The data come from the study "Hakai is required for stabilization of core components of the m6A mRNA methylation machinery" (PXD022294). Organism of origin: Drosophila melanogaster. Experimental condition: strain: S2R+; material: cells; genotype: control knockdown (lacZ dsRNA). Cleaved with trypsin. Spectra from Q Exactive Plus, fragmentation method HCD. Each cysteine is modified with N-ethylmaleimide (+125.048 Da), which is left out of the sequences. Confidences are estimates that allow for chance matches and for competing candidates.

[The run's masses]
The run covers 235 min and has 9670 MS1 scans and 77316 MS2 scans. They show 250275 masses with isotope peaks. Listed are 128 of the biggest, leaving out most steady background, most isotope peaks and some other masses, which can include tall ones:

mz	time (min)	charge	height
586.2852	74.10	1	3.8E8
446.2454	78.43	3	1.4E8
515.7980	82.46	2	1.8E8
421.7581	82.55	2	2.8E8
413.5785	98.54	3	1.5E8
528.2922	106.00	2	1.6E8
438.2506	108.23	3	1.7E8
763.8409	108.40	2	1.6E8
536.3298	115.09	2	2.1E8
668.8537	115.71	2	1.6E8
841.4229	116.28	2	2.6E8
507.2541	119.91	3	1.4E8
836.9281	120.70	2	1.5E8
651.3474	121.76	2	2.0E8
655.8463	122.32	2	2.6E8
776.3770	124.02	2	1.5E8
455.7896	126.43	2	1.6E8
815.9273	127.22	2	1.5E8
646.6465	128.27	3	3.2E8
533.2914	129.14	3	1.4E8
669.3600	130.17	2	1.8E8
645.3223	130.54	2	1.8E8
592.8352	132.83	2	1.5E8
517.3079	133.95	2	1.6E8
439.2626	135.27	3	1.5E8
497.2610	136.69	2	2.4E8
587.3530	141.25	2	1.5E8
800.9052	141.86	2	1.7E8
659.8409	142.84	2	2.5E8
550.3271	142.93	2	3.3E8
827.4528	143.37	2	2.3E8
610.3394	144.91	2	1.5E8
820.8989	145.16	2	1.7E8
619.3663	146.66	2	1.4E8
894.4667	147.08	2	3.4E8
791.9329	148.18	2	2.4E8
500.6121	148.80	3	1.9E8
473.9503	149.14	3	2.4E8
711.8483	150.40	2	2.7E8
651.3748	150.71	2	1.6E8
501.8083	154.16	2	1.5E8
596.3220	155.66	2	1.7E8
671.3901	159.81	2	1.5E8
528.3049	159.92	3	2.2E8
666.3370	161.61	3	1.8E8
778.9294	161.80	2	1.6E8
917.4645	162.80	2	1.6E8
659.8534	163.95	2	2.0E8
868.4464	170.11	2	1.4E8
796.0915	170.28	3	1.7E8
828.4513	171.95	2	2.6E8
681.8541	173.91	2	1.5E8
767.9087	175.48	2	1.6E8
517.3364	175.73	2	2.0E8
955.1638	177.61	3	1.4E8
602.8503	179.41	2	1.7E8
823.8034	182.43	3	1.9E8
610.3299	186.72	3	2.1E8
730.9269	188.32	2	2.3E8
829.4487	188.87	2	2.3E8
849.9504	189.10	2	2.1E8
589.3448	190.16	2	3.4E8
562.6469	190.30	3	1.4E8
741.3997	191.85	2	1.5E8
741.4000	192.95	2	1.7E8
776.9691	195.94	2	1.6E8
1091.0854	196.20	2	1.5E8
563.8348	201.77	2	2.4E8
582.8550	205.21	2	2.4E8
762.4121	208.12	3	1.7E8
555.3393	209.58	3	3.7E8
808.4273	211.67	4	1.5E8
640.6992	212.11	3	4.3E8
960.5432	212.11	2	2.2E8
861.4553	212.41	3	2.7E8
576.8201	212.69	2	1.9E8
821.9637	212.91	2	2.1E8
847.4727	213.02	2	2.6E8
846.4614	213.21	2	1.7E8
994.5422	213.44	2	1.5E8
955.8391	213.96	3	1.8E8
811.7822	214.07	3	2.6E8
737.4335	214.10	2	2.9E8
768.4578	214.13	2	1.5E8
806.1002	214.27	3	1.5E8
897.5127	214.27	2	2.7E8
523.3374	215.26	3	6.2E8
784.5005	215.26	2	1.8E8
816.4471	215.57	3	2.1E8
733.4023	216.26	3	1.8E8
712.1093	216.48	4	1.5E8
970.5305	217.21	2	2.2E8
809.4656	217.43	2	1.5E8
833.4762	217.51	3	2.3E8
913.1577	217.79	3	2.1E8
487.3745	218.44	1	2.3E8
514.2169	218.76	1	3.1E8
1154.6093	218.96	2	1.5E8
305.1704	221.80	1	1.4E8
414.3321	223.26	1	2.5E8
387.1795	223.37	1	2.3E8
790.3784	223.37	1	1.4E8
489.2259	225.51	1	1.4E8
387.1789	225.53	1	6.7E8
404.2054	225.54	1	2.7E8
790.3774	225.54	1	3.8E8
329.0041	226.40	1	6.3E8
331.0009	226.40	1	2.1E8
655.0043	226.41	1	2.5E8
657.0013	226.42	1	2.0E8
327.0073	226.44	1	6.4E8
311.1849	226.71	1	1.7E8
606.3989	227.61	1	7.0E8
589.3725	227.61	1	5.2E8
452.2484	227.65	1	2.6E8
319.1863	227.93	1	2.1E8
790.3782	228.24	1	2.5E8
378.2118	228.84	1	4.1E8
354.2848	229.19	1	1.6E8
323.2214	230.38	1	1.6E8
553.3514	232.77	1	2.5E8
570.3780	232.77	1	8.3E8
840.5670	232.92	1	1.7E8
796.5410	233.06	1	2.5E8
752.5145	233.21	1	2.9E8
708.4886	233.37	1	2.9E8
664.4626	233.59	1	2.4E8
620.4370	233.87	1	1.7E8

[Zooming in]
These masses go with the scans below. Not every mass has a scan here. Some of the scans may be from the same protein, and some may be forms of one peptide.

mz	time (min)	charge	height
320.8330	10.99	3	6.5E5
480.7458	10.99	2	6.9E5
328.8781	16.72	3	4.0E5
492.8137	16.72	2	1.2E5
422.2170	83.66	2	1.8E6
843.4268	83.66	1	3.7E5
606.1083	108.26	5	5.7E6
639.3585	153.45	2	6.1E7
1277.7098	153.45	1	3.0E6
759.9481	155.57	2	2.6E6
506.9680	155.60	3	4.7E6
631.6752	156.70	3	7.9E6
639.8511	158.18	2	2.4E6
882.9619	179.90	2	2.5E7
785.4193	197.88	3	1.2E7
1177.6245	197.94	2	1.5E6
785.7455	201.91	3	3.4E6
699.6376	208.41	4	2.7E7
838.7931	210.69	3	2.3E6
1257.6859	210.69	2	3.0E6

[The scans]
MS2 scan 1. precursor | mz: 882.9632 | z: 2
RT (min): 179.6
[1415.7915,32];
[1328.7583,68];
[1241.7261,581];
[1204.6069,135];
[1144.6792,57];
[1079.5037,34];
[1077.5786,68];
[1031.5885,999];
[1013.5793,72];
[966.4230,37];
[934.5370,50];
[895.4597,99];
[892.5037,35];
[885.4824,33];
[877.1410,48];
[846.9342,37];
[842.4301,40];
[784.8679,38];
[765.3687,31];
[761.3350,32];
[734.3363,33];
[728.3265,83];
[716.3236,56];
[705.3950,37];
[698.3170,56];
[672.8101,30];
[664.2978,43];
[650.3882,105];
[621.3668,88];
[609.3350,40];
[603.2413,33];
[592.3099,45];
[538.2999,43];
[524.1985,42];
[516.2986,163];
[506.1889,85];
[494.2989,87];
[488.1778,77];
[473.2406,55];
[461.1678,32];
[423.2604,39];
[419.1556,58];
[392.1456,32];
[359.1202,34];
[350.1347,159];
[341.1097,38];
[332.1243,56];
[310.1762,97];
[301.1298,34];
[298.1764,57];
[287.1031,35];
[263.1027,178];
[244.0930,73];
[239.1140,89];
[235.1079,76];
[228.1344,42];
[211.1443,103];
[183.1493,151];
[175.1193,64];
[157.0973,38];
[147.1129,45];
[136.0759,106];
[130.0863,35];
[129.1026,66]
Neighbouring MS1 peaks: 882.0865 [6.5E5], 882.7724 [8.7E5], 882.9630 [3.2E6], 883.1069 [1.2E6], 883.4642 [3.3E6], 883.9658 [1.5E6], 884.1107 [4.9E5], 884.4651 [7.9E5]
Top hit: FDSSSPLPGNLGVALYK
P(correct): 0.99
Also possible: none found
Protein: FI04003p (CG1371-RA, B9EQR0)
Assigned peaks: y(10)+ at 1031.59 | y(12)+ at 1241.73 | b(2)+ at 263.10 | y(10)++ at 516.30 | b(3)+ at 350.13 | int(PL-CO) at 183.15 | Imm-Y at 136.08 | y(6)+ at 650.39 | int(PL) at 211.14 | y(2)+ at 310.18 | y(12)++ at 621.37 | y(4)+ at 494.30 | b(5)-H2O+ at 506.19 | a(2)+ at 235.11 | y(13)+ at 1328.76 | y(1)-H2O+ at 129.10 | b(4)-H2O+ at 419.16 | int(SPL) at 298.18 | y(11)+ at 1144.68 | b(7)-H2O+ at 716.32 | b(3)-H2O+ at 332.12 | y(9)+ at 934.54 | y(1)+ at 147.11 | int(PGNLGV) at 538.30 | b(5)+ at 524.20 | int(NL) at 228.13 | y(3)+ at 423.26 | int(GV) at 157.10 | y(1)-NH3+ at 130.09 | b(7)+ at 734.34 | b(6)-H2O+ at 603.24 | y(14)+ at 1415.79

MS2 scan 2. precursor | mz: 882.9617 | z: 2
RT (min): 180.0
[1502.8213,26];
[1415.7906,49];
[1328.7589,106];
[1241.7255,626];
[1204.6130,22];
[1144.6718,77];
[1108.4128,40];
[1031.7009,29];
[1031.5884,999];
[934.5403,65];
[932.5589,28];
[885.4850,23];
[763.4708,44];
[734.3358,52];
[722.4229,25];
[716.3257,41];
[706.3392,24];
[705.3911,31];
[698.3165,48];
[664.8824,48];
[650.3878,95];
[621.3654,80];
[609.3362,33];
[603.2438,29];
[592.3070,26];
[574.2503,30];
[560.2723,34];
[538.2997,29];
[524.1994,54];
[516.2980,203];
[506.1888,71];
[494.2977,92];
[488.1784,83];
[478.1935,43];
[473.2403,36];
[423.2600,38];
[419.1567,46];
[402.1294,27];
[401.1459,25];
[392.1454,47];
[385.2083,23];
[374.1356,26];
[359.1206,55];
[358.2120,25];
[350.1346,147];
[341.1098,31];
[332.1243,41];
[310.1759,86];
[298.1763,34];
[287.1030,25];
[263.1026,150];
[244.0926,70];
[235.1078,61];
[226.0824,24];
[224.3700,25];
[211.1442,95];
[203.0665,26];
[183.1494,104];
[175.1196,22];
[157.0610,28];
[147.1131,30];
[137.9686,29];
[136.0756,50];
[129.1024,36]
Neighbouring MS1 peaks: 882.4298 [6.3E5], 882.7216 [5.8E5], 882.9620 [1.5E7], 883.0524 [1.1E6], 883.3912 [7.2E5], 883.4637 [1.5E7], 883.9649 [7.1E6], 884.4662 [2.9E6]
The same precursor as scan 1 and at about the same time. Recurring here: that scan's y(9)+, y(10)+, y(10)++, y(11)+, y(12)+, y(12)++, y(13)+ and y(14)+.
Top hit: FDSSSPLPGNLGVALYK
P(correct): 0.99
Also possible: none found
Protein: FI04003p (CG1371-RA, B9EQR0)
Assigned peaks: y(10)+ at 1031.59 | y(12)+ at 1241.73 | y(10)++ at 516.30 | b(2)+ at 263.10 | b(3)+ at 350.13 | y(13)+ at 1328.76 | int(PL-CO) at 183.15 | y(6)+ at 650.39 | int(PL) at 211.14 | y(4)+ at 494.30 | y(2)+ at 310.18 | y(12)++ at 621.37 | y(11)+ at 1144.67 | b(5)-H2O+ at 506.19 | y(9)+ at 934.54 | a(2)+ at 235.11 | b(5)+ at 524.20 | b(7)+ at 734.34 | Imm-Y at 136.08 | y(14)+ at 1415.79 | y(13)++ at 664.88 | b(4)-H2O+ at 419.16 | y(7)+ at 763.47 | b(3)-H2O+ at 332.12 | b(7)-H2O+ at 716.33 | y(3)+ at 423.26 | y(1)-H2O+ at 129.10 | int(SPL) at 298.18 | y(1)+ at 147.11 | int(PGNLGV) at 538.30 | b(6)-H2O+ at 603.24 | int(DS) at 203.07 | y(15)+ at 1502.82 | a(7)+ at 706.34 | int(SSPL) at 385.21

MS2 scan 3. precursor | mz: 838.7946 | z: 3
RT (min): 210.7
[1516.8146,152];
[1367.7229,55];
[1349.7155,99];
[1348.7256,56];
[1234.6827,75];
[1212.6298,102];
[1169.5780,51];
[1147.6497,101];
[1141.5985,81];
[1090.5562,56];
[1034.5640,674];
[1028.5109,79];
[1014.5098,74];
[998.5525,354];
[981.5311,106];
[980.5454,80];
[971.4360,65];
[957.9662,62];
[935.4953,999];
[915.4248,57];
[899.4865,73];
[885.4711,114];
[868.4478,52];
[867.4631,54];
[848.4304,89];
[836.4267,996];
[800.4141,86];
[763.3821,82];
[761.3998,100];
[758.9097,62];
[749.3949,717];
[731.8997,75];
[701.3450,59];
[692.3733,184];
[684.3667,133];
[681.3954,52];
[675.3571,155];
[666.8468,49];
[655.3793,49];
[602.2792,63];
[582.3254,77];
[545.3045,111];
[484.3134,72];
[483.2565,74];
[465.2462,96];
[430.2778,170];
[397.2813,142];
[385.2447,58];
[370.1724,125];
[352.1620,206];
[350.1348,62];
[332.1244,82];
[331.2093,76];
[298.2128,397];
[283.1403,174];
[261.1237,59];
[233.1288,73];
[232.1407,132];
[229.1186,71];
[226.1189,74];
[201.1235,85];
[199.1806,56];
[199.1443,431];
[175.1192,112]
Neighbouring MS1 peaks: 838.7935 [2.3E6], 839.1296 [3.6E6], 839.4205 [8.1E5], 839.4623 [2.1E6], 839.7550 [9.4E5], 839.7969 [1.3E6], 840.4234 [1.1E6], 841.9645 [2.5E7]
Top hit: VVVVSGNTELPANSLVVSGFDVVGR
P(correct): 0.90
Also possible: none found
Protein: FI04003p (CG1371-RA, B9EQR0)
Assigned peaks: y(9)+ at 935.50 | y(8)+ at 836.43 | y(7)+ at 749.39 | y(10)+ at 1034.56 | b(2)+ at 199.14 | b(3)+ at 298.21 | b(10)+ at 998.55 | y(6)+ at 692.37 | int(PAN) at 283.14 | y(4)+ at 430.28 | y(15)+ at 1516.81 | b(4)+ at 397.28 | y(2)+ at 232.14 | int(PANS) at 370.17 | b(9)+ at 885.47 | y(1)+ at 175.12 | y(5)+ at 545.30 | b(10)-NH3+ at 981.53 | y(11)+ at 1147.65 | b(14)-H2O+ at 1349.72 | int(SL) at 201.12 | b(10)-H2O+ at 980.55 | int(PANSLV) at 582.33 | y(3)+ at 331.21 | y(12)+ at 1234.68 | int(PANSL) at 483.26 | b(5)+ at 484.31 | y(15)++ at 758.91 | int(VVVS) at 385.24 | y(13)+ at 1348.73 | b(14)+ at 1367.72 | b(9)-H2O+ at 867.46 | b(9)-NH3+ at 868.45 | b(7)+ at 655.38

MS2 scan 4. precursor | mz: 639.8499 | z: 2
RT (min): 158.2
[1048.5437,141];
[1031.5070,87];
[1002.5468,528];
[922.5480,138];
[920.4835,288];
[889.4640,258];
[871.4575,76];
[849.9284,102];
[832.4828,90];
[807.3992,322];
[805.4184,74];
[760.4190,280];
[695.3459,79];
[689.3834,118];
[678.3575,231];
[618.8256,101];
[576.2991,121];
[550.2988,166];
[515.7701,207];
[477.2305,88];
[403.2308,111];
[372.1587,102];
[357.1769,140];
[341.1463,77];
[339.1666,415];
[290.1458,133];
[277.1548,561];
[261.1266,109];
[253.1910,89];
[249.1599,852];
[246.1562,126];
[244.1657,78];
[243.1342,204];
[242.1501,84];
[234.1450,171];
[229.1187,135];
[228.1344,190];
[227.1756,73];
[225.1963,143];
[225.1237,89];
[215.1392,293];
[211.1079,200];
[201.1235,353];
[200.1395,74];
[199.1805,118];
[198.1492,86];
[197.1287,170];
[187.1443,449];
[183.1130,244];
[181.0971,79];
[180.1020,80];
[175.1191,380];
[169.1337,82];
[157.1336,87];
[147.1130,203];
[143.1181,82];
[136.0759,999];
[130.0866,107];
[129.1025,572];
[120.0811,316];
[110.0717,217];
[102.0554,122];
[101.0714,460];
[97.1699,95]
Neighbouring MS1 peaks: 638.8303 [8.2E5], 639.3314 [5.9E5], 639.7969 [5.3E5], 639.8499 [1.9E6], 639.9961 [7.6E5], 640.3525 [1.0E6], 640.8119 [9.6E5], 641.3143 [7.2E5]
Top hit: YLLQ(deam)AINLDSK
P(correct): 0.99
Also possible: none found
Protein: FI04003p (CG1371-RA, B9EQR0)
Assigned peaks: Imm-Y at 136.08 | a(2)+ at 249.16 | y(1)-H2O+ at 129.10 | b(2)+ at 277.15 | y(9)+ at 1002.55 | y(7)+ at 760.42 | y(8)+ at 889.46 | y(1)+ at 147.11 | y(2)+ at 234.15 | y(5)+ at 576.30 | y(6)+ at 689.38 | y(1)-NH3+ at 130.09 | y(8)-H2O+ at 871.46

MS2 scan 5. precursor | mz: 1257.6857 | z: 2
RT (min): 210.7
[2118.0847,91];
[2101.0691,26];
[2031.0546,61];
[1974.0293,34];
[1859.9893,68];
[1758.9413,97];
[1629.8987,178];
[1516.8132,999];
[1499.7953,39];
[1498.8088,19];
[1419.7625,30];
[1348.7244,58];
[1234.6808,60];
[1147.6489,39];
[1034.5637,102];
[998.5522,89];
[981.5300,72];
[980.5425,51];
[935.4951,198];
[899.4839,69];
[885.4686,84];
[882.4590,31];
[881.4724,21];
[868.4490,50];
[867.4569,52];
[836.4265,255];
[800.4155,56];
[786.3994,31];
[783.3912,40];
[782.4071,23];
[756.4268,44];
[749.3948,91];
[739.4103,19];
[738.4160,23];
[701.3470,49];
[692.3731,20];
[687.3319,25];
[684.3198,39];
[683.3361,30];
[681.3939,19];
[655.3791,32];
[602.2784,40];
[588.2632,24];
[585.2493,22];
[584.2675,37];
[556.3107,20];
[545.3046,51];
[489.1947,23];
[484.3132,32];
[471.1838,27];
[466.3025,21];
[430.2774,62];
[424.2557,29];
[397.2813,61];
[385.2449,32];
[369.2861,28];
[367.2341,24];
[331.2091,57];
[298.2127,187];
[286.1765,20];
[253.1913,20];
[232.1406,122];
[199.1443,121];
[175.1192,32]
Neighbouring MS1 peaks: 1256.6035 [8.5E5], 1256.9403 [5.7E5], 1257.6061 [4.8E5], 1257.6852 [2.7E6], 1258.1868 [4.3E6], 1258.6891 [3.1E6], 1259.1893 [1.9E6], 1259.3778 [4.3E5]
The same neutral mass as scan 3, at another charge and at about the same time. Shared peaks include that scan's y(7)+, y(8)+, y(9)+, y(10)+, y(11)+, y(12)+, y(13)+ and y(15)+.
Top hit: VVVVSGNTELPANSLVVSGFDVVGR
P(correct): 0.99
Also possible: none found
Protein: FI04003p (CG1371-RA, B9EQR0)
Assigned peaks: y(15)+ at 1516.81 | y(8)+ at 836.43 | y(9)+ at 935.50 | b(3)+ at 298.21 | y(16)+ at 1629.90 | y(2)+ at 232.14 | b(2)+ at 199.14 | y(10)+ at 1034.56 | y(17)+ at 1758.94 | y(21)+ at 2118.08 | y(7)+ at 749.39 | b(10)+ at 998.55 | b(9)+ at 885.47 | b(10)-NH3+ at 981.53 | y(18)+ at 1859.99 | y(4)+ at 430.28 | b(4)+ at 397.28 | y(20)+ at 2031.05 | y(12)+ at 1234.68 | y(13)+ at 1348.72 | y(3)+ at 331.21 | b(9)-H2O+ at 867.46 | b(10)-H2O+ at 980.54 | y(5)+ at 545.30 | b(9)-NH3+ at 868.45 | b(8)+ at 756.43 | y(15)-NH3+ at 1499.80 | y(11)+ at 1147.65 | y(19)+ at 1974.03 | int(VVVS) at 385.24 | b(7)+ at 655.38 | y(1)+ at 175.12 | b(5)+ at 484.31 | y(14)+ at 1419.76 | a(4)+ at 369.29 | y(21)-NH3+ at 2101.07 | b(8)-H2O+ at 738.42 | b(5)-H2O+ at 466.30 | y(6)+ at 692.37 | int(VVS) at 286.18 | y(15)-H2O+ at 1498.81

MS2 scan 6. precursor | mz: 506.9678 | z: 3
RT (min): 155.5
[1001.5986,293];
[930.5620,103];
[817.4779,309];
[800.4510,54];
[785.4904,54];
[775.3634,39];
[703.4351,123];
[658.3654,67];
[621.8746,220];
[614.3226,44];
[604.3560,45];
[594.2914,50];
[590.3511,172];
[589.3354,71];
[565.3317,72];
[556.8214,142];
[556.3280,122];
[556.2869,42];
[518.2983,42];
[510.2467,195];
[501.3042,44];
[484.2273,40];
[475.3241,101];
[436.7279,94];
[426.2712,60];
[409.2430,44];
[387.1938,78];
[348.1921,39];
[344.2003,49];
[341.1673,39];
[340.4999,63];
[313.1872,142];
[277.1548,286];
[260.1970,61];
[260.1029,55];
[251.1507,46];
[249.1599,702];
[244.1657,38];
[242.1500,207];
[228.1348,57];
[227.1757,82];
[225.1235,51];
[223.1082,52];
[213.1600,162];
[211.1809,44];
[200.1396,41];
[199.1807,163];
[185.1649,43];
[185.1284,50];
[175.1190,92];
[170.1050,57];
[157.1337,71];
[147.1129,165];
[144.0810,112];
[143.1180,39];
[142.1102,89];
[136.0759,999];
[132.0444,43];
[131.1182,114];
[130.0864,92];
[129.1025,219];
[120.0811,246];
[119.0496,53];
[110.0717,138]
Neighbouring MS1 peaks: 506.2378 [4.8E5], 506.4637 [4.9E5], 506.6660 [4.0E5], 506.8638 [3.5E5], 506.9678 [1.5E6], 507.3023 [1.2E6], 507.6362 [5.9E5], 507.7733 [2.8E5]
Top hit: YLLQAINLDSKLK
P(correct): 0.99
Also possible: none found
Protein: FI04003p (CG1371-RA, B9EQR0)
Assigned peaks: Imm-Y at 136.08 | a(2)+ at 249.16 | y(7)+ at 817.48 | y(9)+ at 1001.60 | b(2)+ at 277.15 | y(11)++ at 621.87 | y(1)-H2O+ at 129.10 | int(LQ) at 242.15 | y(5)+ at 590.35 | y(1)+ at 147.11 | int(LL-CO) at 199.18 | int(LQA) at 313.19 | y(10)-NH3++ at 556.82 | y(6)+ at 703.44 | y(10)-H2O++ at 556.33 | y(8)+ at 930.56 | y(4)+ at 475.32 | y(1)-NH3+ at 130.09 | int(LL) at 227.18 | y(10)++ at 565.33 | b(5)+ at 589.34 | int(AI-CO) at 157.13 | y(2)+ at 260.20 | int(LLQA) at 426.27 | int(IN) at 228.13 | y(7)-NH3+ at 800.45 | int(AI) at 185.13 | y(9)++ at 501.30 | y(7)++ at 409.24 | b(4)+ at 518.30 | int(IN-CO) at 200.14

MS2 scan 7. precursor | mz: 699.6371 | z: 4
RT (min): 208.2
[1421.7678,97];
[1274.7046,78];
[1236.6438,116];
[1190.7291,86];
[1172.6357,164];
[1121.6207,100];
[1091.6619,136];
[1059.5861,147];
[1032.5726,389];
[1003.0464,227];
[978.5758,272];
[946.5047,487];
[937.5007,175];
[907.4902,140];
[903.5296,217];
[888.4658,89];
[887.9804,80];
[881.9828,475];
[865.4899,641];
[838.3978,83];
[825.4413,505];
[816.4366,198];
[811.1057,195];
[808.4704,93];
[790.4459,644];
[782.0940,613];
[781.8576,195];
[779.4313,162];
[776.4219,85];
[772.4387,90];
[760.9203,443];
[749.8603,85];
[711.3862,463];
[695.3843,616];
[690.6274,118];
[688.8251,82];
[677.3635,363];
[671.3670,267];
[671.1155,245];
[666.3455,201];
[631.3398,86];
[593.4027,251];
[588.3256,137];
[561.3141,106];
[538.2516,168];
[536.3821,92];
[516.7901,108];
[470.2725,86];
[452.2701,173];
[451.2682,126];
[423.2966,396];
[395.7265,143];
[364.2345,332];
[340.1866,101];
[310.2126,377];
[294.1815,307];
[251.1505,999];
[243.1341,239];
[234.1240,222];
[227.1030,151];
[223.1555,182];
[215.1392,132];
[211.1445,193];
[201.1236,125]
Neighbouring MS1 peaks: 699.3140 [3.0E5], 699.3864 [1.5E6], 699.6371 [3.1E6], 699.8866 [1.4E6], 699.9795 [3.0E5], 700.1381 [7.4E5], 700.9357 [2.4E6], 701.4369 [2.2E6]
Top hit: LHLSPELLELEVGKDTLQIKDEFK as its M+1 isotope
P(correct): 0.99
Also possible: none found
Protein: FI04003p (CG1371-RA, B9EQR0)
Assigned peaks: b(2)+ at 251.15 | b(7)+ at 790.45 | y(20)+++ at 782.09 | y(14)++ at 825.44 | y(16)++ at 946.50 | y(15)++ at 881.98 | y(12)++ at 711.39 | y(13)++ at 760.92 | b(9)+ at 1032.57 | b(6)+ at 677.36 | b(3)+ at 364.23 | y(2)+ at 294.18 | y(23)++++ isotope at 671.37 | y(23)++++ at 671.12 | int(EL) at 243.13 | y(17)++ at 1003.05 | b(8)+ at 903.53 | y(5)+ at 666.35 | y(14)-H2O++ at 816.44 | y(21)+++ at 811.11 | a(2)+ at 223.16 | y(16)-H2O++ at 937.50 | b(8)++ at 452.27 | y(4)+ at 538.25 | y(20)++ at 1172.64 | y(6)+ at 779.43 | int(PE) at 227.10 | y(18)++ at 1059.59 | b(7)++ at 395.73 | y(7)+ at 907.49 | y(15)+++ at 588.33 | int(TL) at 215.14 | b(4)+ at 451.27 | int(LS) at 201.12 | y(10)+ at 1236.64 | b(9)++ at 516.79 | y(9)++ at 561.31 | int(PEL) at 340.19 | y(9)+ at 1121.62 | y(12)+ at 1421.77 | b(7)-H2O+ at 772.44 | y(16)+++ at 631.34 | b(16)++ at 887.98 | b(11)+ at 1274.70

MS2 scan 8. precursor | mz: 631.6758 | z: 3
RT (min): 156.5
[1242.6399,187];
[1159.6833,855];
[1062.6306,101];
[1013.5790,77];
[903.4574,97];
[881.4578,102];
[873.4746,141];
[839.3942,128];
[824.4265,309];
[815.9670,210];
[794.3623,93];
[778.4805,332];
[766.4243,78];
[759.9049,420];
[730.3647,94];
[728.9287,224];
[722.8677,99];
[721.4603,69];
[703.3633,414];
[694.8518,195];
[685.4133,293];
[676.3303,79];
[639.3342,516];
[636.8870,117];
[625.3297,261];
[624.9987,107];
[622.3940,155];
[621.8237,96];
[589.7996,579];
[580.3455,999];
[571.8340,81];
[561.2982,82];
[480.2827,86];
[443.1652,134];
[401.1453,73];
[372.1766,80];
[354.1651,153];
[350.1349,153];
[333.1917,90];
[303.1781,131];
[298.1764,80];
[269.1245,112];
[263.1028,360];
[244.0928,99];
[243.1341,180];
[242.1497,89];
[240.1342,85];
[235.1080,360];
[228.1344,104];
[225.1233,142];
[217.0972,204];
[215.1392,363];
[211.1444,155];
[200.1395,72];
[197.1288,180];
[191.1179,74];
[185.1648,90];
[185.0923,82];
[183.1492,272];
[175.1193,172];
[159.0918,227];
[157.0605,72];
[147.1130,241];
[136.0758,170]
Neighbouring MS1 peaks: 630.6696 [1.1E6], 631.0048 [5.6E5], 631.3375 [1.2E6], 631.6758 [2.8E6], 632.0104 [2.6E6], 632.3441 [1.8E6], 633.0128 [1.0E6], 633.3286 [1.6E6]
Against scan 1, the neutral mass is about 128.09 Da heavier. Recurring here: scan 1's b(2)+, b(3)+ and y(1)+. Shifted by that mass, divided by the ion's charge: that scan's y(4)+ to 622.39 (y(5)+ here), y(6)+ to 778.48 (y(7)+ here), y(9)+ to 1062.63 (y(10)+ here), y(10)+ to 1159.68 (y(11)+ here), y(10)++ to 580.35 (y(11)++ here).
Top hit: FDSSSPLPGNLGVALYKK
P(correct): 0.99
Also possible: none found
Protein: FI04003p (CG1371-RA, B9EQR0)
Assigned peaks: y(11)++ at 580.35 | y(11)+ at 1159.68 | b(2)+ at 263.10 | a(2)+ at 235.11 | y(7)+ at 778.48 | y(13)++ at 685.41 | y(1)+ at 147.11 | y(14)++ at 728.93 | y(16)++ at 815.97 | Imm-Y at 136.08 | y(5)+ at 622.39 | b(3)+ at 350.13 | y(17)++ at 873.47 | y(12)++ at 636.89 | int(PGN) at 269.12 | int(GVA) at 228.13 | y(10)+ at 1062.63 | y(11)-NH3++ at 571.83 | int(SPL) at 298.18 | y(6)+ at 721.46

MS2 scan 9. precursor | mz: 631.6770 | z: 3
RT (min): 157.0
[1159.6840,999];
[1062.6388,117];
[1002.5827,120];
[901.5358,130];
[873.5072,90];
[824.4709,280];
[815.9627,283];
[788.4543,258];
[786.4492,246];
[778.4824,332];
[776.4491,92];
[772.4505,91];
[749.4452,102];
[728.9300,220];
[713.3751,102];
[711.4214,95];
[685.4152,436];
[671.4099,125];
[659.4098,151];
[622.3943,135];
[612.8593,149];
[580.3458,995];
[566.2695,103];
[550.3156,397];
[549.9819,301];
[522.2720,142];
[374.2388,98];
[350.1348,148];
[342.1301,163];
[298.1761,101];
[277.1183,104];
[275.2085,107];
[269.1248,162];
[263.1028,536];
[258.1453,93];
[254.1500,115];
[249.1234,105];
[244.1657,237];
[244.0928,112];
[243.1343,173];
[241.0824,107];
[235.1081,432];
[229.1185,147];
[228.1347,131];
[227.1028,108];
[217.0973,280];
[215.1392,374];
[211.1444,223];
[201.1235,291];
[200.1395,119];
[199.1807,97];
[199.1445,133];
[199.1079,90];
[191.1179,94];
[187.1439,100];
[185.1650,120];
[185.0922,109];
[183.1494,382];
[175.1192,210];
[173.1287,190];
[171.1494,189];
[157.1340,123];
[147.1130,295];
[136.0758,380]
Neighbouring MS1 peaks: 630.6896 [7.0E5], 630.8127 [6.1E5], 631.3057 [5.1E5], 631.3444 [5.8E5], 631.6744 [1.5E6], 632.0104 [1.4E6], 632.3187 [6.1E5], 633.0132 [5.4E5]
Same precursor as scan 8 and at about the same time. Recurring here: that scan's y(5)+, y(7)+, y(10)+, y(11)+, y(11)++, y(13)++, y(14)++ and y(16)++.
Top hit: FDSSSPLPGNLGVALYKK
P(correct): 0.99
Also possible: none found
Protein: FI04003p (CG1371-RA, B9EQR0)
Assigned peaks: y(11)+ at 1159.68 | y(11)++ at 580.35 | b(2)+ at 263.10 | y(13)++ at 685.42 | a(2)+ at 235.11 | int(PL-CO) at 183.15 | Imm-Y at 136.08 | y(7)+ at 778.48 | y(1)+ at 147.11 | y(16)++ at 815.96 | int(PL) at 211.14 | y(14)++ at 728.93 | int(PGN) at 269.12 | b(3)+ at 350.13 | y(5)+ at 622.39 | int(NL) at 228.13 | int(NL-CO) at 200.14 | y(10)+ at 1062.64 | int(SP) at 185.09 | y(2)+ at 275.21 | int(SPL) at 298.18 | y(15)++ at 772.45

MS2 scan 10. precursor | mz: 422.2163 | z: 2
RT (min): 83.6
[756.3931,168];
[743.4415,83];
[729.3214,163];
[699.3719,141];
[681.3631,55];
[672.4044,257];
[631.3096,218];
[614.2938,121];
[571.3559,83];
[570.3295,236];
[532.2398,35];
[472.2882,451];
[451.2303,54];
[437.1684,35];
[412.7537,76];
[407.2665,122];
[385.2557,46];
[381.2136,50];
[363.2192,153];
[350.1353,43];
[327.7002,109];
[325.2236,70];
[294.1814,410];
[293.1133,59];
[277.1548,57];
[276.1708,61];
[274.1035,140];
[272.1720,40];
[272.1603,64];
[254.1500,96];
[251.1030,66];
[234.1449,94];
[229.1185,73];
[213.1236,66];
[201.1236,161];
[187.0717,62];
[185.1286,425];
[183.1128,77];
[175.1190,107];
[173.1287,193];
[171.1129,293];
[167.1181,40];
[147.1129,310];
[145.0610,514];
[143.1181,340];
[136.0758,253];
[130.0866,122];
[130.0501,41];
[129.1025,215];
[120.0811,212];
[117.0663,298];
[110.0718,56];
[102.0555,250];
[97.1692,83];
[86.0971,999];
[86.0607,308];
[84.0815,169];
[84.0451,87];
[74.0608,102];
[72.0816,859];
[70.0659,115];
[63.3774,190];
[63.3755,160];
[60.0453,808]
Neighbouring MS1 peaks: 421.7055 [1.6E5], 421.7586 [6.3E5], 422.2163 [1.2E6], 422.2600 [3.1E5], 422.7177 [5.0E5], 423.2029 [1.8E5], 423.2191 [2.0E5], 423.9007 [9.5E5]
Top hit: SGEYIFK
P(correct): 0.99
Also possible: none found
Protein: FI04003p (CG1371-RA, B9EQR0)
Assigned peaks: Imm-L/I at 86.10 | a(1)+ at 60.05 | b(2)+ at 145.06 | y(2)+ at 294.18 | y(1)+ at 147.11 | a(2)+ at 117.07 | Imm-Y at 136.08 | Imm-E at 102.06 | y(4)+ at 570.33 | y(1)-H2O+ at 129.10 | Imm-F at 120.08 | Imm-K-NH3 at 84.08 | y(6)+ at 756.39 | y(5)+ at 699.37 | b(3)+ at 274.10 | y(3)+ at 407.27 | y(1)-NH3+ at 130.09 | Imm-E-H2O at 84.05 | int(GE) at 187.07 | y(2)-H2O+ at 276.17 | int(EY) at 293.11 | y(2)-NH3+ at 277.15 | y(5)-H2O+ at 681.36 | int(GEY) at 350.14 | b(5)-H2O+ at 532.24 | b(4)+ at 437.17
Probably mixed in: VATVSLPR, 2+, precursor 421.76. Ions: b(2)+ at 171.11 | y(1)+ at 175.12 | b(3)+ at 272.16 | y(2)+ at 272.17 | y(3)+ at 385.26 | y(4)+ at 472.29 | y(5)+ at 571.36 | y(6)+ at 672.40 | y(7)+ at 743.44

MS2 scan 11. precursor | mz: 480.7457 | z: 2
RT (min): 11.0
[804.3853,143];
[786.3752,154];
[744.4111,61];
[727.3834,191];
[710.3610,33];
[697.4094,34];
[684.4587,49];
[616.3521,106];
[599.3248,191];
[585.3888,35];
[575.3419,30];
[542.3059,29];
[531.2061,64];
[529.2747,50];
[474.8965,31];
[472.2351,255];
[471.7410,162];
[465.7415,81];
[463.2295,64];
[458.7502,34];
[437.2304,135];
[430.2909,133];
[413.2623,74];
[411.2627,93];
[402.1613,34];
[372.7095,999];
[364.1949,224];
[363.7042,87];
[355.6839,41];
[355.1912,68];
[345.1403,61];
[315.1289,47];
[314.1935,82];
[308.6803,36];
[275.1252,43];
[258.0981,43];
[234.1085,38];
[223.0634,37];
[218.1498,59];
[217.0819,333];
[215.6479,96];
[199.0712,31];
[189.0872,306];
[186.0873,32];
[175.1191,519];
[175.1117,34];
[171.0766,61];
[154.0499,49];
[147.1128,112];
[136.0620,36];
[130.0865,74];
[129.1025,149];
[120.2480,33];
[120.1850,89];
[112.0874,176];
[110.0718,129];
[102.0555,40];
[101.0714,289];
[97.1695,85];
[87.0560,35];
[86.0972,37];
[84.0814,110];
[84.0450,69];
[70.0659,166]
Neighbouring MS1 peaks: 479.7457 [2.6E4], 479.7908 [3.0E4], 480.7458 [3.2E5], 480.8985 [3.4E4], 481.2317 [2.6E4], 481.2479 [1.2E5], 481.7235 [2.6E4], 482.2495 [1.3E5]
Top hit: SEQGEVRR
P(correct): 0.99
Also possible: none found
Protein: FI04003p (CG1371-RA, B9EQR0)
Assigned peaks: y(6)++ at 372.71 | y(1)+ at 175.12 | b(2)+ at 217.08 | a(2)+ at 189.09 | Imm-Q at 101.07 | precursor-NH3++ at 472.24 | y(6)-NH3++ at 364.19 | y(5)-NH3+ at 599.32 | y(6)-NH3+ at 727.38 | Imm-R-NH3 at 112.09 | precursor-H2O++ at 471.74 | b(7)+ at 786.38 | y(7)++ at 437.23 | y(3)+ at 430.29 | y(5)+ at 616.35 | y(6)-H2O++ at 363.70 | y(2)-NH3+ at 314.19 | y(3)-NH3+ at 413.26 | Imm-E-H2O at 84.05 | b(5)+ at 531.21 | b(3)+ at 345.14 | y(6)+ at 744.41 | int(EQG) at 315.13 | Imm-E at 102.06 | y(5)++ at 308.68 | b(4)+ at 402.16 | int(QG) at 186.09 | b(2)-H2O+ at 199.07 | y(4)-NH3+ at 542.31

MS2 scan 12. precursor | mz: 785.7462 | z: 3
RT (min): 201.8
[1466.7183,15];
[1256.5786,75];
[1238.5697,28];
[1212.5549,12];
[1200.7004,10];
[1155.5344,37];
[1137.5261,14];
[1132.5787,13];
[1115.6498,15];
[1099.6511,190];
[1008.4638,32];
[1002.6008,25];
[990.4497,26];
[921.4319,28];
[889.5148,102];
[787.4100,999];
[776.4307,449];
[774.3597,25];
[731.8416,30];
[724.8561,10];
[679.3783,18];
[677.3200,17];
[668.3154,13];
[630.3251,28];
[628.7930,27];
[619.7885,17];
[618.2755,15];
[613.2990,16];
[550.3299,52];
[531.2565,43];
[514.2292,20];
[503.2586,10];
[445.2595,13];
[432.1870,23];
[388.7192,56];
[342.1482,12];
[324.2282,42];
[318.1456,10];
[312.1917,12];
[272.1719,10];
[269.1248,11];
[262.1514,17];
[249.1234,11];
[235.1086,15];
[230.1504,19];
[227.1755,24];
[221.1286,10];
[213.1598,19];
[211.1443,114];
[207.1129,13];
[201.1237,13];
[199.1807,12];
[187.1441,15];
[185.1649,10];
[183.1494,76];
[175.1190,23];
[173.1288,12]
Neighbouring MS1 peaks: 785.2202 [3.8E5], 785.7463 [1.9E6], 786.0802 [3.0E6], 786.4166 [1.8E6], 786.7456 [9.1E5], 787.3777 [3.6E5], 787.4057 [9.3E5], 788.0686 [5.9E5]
Top hit: TKSDAN(deam)GVFSFTPIIPGNYVVK
P(correct): 0.95
Also possible: none found
Protein: FI04003p (CG1371-RA, B9EQR0)
Assigned peaks: y(7)+ at 776.43 | y(10)+ at 1099.65 | int(PI) at 211.14 | y(8)+ at 889.51 | int(PI-CO) at 183.15 | b(12)+ at 1256.58 | y(7)++ at 388.72 | y(10)++ at 550.33 | int(PGNYV) at 531.26 | int(PII) at 324.23 | b(11)+ at 1155.53 | b(10)+ at 1008.46 | b(12)-H2O+ at 1238.57 | b(9)+ at 921.43 | int(PGNYVV) at 630.33 | b(12)++ at 628.79 | b(10)-H2O+ at 990.45 | y(9)+ at 1002.60 | b(8)+ at 774.36 | int(II) at 227.18 | int(PGNY) at 432.19 | b(2)+ at 230.15 | y(6)+ at 679.38 | b(12)-H2O++ at 619.79 | b(13)++ at 677.32 | b(14)+ at 1466.72 | b(6)+ at 618.28 | int(FS) at 235.11 | b(11)-H2O+ at 1137.53 | b(13)-H2O++ at 668.32 | int(FS-CO) at 207.11 | y(8)++ at 445.26 | int(II-CO) at 199.18 | int(TPI) at 312.19 | y(3)++ at 173.13 | int(FT) at 249.12 | int(PGN) at 269.12 | y(11)+ at 1200.70 | b(14)-H2O++ at 724.86 | int(FT-CO) at 221.13

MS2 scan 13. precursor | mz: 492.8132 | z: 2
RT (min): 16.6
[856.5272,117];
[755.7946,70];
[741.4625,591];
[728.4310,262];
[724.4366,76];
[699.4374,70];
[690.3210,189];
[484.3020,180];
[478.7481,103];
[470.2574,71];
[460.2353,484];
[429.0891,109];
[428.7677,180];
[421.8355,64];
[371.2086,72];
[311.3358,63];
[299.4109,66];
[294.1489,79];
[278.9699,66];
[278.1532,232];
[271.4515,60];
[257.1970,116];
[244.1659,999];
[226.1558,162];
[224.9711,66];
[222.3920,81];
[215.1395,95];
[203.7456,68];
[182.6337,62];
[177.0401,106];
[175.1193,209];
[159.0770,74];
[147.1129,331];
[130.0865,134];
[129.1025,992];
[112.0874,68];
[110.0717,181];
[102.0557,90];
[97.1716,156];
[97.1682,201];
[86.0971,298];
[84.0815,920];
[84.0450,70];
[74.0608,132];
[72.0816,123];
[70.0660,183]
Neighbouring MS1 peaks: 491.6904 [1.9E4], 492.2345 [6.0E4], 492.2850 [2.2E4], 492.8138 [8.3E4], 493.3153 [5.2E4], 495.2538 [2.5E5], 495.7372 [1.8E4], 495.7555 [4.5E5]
Top hit: KKGQSLVPK
P(correct): 0.98
Also possible: none found
Protein: FI04003p (CG1371-RA, B9EQR0)
Assigned peaks: y(2)+ at 244.17 | y(1)-H2O+ at 129.10 | Imm-K-NH3 at 84.08 | b(7)+ at 741.46 | y(1)+ at 147.11 | Imm-L/I at 86.10 | y(7)+ at 728.43 | Imm-P at 70.07 | y(8)++ at 428.77 | precursor-NH3++ at 484.30 | y(2)-H2O+ at 226.16 | y(1)-NH3+ at 130.09 | Imm-V at 72.08 | y(8)+ at 856.53 | b(2)+ at 257.20 | b(7)-NH3+ at 724.44 | Imm-Q-NH3 at 84.05

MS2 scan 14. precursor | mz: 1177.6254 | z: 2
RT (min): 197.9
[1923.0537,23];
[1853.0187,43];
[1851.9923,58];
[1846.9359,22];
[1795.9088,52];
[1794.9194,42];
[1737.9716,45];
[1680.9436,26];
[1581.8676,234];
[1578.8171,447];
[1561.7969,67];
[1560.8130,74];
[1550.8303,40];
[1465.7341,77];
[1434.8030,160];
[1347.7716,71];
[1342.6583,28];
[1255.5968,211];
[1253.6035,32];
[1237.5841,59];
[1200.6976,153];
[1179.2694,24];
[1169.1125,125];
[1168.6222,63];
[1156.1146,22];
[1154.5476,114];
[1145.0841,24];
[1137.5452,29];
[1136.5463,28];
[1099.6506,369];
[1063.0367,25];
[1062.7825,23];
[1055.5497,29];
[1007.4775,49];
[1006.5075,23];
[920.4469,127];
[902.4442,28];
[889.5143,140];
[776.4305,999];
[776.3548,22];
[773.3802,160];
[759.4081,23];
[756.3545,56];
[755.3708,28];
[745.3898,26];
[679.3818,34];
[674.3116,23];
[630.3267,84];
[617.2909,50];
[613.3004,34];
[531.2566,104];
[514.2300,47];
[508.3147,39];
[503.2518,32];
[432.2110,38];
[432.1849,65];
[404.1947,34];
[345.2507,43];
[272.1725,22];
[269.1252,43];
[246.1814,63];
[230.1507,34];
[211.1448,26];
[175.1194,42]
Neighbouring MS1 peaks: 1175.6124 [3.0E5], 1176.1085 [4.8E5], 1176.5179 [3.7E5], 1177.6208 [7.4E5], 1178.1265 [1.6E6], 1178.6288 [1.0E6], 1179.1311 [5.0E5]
Relative to scan 12, this peptide measures about 0.98 Da lighter. Shared peaks include that scan's b(2)+, y(6)+, y(7)+, y(8)+, y(10)+ and y(11)+. Moved by the same mass: that scan's b(6)+ to 617.29, b(8)+ to 773.38, b(9)+ to 920.45, b(10)+ to 1007.48, b(11)+ to 1154.55.
Top hit: TKSDANGVFSFTPIIPGNYVVK
P(correct): 0.99
Also possible: none found
Protein: FI04003p (CG1371-RA, B9EQR0)
Assigned peaks: y(7)+ at 776.43 | b(15)+ at 1578.82 | y(10)+ at 1099.65 | y(14)+ at 1581.87 | b(12)+ at 1255.60 | b(8)+ at 773.38 | y(13)+ at 1434.80 | y(11)+ at 1200.70 | y(8)+ at 889.51 | b(9)+ at 920.45 | precursor-NH3++ at 1169.11 | b(11)+ at 1154.55 | int(PGNYV) at 531.26 | int(PGNYVV) at 630.33 | b(14)+ at 1465.73 | b(15)-H2O+ at 1560.81 | y(12)+ at 1347.77 | b(15)-NH3+ at 1561.80 | int(PGNY) at 432.18 | y(2)+ at 246.18 | precursor-H2O++ at 1168.62 | b(12)-H2O+ at 1237.58 | y(17)+ at 1851.99 | b(8)-NH3+ at 756.35 | b(6)+ at 617.29 | b(10)+ at 1007.48 | y(16)+ at 1737.97 | y(3)+ at 345.25 | int(PGN) at 269.13 | a(15)+ at 1550.83 | y(4)+ at 508.31 | b(4)+ at 432.21 | y(6)+ at 679.38 | b(2)+ at 230.15 | b(5)+ at 503.25 | b(11)-H2O+ isotope at 1137.55 | b(11)-H2O+ at 1136.55 | b(9)-H2O+ at 902.44 | b(8)-H2O+ at 755.37 | int(PI) at 211.14 | y(15)+ at 1680.94 | a(8)+ at 745.39 | b(7)+ at 674.31 | y(18)+ at 1923.05 | y(7)-NH3+ at 759.41 | b(18)+ at 1846.94

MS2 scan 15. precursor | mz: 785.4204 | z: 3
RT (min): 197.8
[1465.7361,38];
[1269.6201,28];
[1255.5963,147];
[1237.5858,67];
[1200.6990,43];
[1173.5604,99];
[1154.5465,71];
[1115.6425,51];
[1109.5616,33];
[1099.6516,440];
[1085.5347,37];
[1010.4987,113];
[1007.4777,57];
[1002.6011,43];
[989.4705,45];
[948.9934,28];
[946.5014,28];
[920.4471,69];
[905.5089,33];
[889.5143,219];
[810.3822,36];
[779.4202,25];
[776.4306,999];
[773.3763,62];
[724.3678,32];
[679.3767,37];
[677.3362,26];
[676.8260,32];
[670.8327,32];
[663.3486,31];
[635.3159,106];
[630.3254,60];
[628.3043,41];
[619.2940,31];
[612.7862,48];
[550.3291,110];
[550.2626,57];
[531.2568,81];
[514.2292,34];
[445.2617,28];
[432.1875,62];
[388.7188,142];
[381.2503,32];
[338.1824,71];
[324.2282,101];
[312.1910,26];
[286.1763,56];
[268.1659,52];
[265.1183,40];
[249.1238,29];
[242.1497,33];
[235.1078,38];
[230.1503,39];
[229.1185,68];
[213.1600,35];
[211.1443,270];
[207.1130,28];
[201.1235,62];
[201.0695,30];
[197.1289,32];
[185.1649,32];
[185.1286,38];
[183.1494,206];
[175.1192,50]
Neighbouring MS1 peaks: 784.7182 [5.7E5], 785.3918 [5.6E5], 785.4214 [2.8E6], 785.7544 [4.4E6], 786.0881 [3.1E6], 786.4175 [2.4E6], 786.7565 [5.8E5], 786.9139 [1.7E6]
The same neutral mass as scan 14, in a different charge state and at about the same time. Recurring here: scan 14's b(11)+, b(12)+, b(14)+, y(6)+, y(7)+, y(8)+, y(10)+ and y(11)+.
Top hit: TKSDANGVFSFTPIIPGNYVVK
P(correct): 0.90
Also possible: none found
Protein: FI04003p (CG1371-RA, B9EQR0)
Assigned peaks: y(7)+ at 776.43 | y(10)+ at 1099.65 | int(PI) at 211.14 | y(8)+ at 889.51 | int(PI-CO) at 183.15 | b(12)+ at 1255.60 | y(7)++ at 388.72 | y(10)++ at 550.33 | int(PII) at 324.23 | int(PGNYV) at 531.26 | b(11)+ at 1154.55 | b(9)+ at 920.45 | b(12)-H2O+ at 1237.59 | int(PGNY) at 432.19 | b(8)+ at 773.38 | int(PGNYVV) at 630.33 | b(10)+ at 1007.48 | int(IPG) at 268.17 | b(10)-H2O+ at 989.47 | y(11)+ at 1200.70 | y(9)+ at 1002.60 | b(12)++ at 628.30 | b(2)+ at 230.15 | b(14)+ at 1465.74 | int(FS) at 235.11 | y(6)+ at 679.38 | int(IIPG) at 381.25 | b(14)-H2O++ at 724.37 | b(13)++ at 676.83 | b(12)-H2O++ at 619.29 | int(FT) at 249.12 | y(8)++ at 445.26 | int(FS-CO) at 207.11 | int(TPI) at 312.19 | precursor-H2O+++ at 779.42

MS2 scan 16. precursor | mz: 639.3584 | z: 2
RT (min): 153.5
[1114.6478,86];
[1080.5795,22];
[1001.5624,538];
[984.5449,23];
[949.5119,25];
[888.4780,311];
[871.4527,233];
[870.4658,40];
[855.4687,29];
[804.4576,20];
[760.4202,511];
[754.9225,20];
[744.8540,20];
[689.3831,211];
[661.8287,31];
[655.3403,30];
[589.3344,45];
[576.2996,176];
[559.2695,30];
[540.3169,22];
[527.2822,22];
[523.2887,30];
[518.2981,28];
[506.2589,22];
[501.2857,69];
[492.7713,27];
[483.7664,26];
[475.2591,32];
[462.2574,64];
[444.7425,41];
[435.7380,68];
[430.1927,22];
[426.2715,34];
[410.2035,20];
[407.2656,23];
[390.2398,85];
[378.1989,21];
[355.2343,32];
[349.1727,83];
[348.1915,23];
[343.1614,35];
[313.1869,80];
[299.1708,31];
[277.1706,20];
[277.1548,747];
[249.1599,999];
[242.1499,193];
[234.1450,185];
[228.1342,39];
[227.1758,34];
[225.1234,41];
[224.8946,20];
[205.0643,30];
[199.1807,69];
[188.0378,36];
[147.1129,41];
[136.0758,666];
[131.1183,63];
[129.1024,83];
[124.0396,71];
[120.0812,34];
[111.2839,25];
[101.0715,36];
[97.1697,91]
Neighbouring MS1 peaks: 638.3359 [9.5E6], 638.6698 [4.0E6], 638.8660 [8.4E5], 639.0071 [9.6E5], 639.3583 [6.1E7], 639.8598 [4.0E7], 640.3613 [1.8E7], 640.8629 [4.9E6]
Relative to scan 4, this peptide measures about 0.98 Da lighter. Recurring here: scan 4's b(2)+, y(1)+, y(2)+, y(5)+, y(6)+ and y(7)+. Moved by the same mass: scan 4's y(8)+ to 888.48, y(9)+ to 1001.56.
Top hit: YLLQAINLDSK
P(correct): 0.99
Also possible: none found
Protein: FI04003p (CG1371-RA, B9EQR0)
Assigned peaks: a(2)+ at 249.16 | b(2)+ at 277.15 | Imm-Y at 136.08 | y(9)+ at 1001.56 | y(7)+ at 760.42 | y(8)+ at 888.48 | y(8)-NH3+ at 871.45 | y(6)+ at 689.38 | int(LQ) at 242.15 | y(2)+ at 234.15 | y(5)+ at 576.30 | y(10)+ at 1114.65 | b(3)+ at 390.24 | y(3)+ at 349.17 | y(1)-H2O+ at 129.10 | int(LQA) at 313.19 | y(9)++ at 501.29 | int(LL-CO) at 199.18 | y(8)-H2O++ at 435.74 | y(4)+ at 462.26 | b(5)+ at 589.33 | y(1)+ at 147.11 | y(8)++ at 444.74 | y(8)-H2O+ at 870.47 | int(IN) at 228.13 | Imm-Q at 101.07 | int(NLD) at 343.16 | int(LL) at 227.18 | int(LLQA) at 426.27 | int(LLQ) at 355.23 | int(AIN) at 299.17 | y(5)-NH3+ at 559.27 | b(4)+ at 518.30 | y(9)-NH3++ at 492.77 | y(9)-NH3+ at 984.54 | int(NLDS) at 430.19

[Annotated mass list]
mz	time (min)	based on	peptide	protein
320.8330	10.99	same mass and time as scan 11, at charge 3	SEQGEVRR	FI04003p (B9EQR0)
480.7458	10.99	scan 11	SEQGEVRR	FI04003p (B9EQR0)
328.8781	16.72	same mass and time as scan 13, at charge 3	KKGQSLVPK	FI04003p (B9EQR0)
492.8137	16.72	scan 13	KKGQSLVPK	FI04003p (B9EQR0)
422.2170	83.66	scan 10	SGEYIFK	FI04003p (B9EQR0)
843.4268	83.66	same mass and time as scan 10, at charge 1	SGEYIFK	FI04003p (B9EQR0)
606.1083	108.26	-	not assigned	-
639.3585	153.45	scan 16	YLLQAINLDSK	FI04003p (B9EQR0)
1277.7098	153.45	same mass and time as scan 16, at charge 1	YLLQAINLDSK	FI04003p (B9EQR0)
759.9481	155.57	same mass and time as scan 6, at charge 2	YLLQAINLDSKLK	FI04003p (B9EQR0)
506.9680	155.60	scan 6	YLLQAINLDSKLK	FI04003p (B9EQR0)
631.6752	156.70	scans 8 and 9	FDSSSPLPGNLGVALYKK	FI04003p (B9EQR0)
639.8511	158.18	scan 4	YLLQ(deam)AINLDSK	FI04003p (B9EQR0)
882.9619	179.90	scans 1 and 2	FDSSSPLPGNLGVALYK	FI04003p (B9EQR0)
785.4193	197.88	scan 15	TKSDANGVFSFTPIIPGNYVVK	FI04003p (B9EQR0)
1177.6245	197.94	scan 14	TKSDANGVFSFTPIIPGNYVVK	FI04003p (B9EQR0)
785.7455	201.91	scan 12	TKSDAN(deam)GVFSFTPIIPGNYVVK	FI04003p (B9EQR0)
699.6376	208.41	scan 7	LHLSPELLELEVGKDTLQIKDEFK as its M+1 isotope	FI04003p (B9EQR0)
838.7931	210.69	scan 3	VVVVSGNTELPANSLVVSGFDVVGR	FI04003p (B9EQR0)
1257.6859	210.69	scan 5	VVVVSGNTELPANSLVVSGFDVVGR	FI04003p (B9EQR0)

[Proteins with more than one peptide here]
- Scans 1, 2, 3, 4, 5, 6, 7, 8, 9, 10, 11, 12, 13, 14, 15 and 16: 10 peptides of FI04003p (CG1371-RA, B9EQR0). These scans cover residues 143-172, 187-237, 266-272 and 279-315 of its 1200 residues.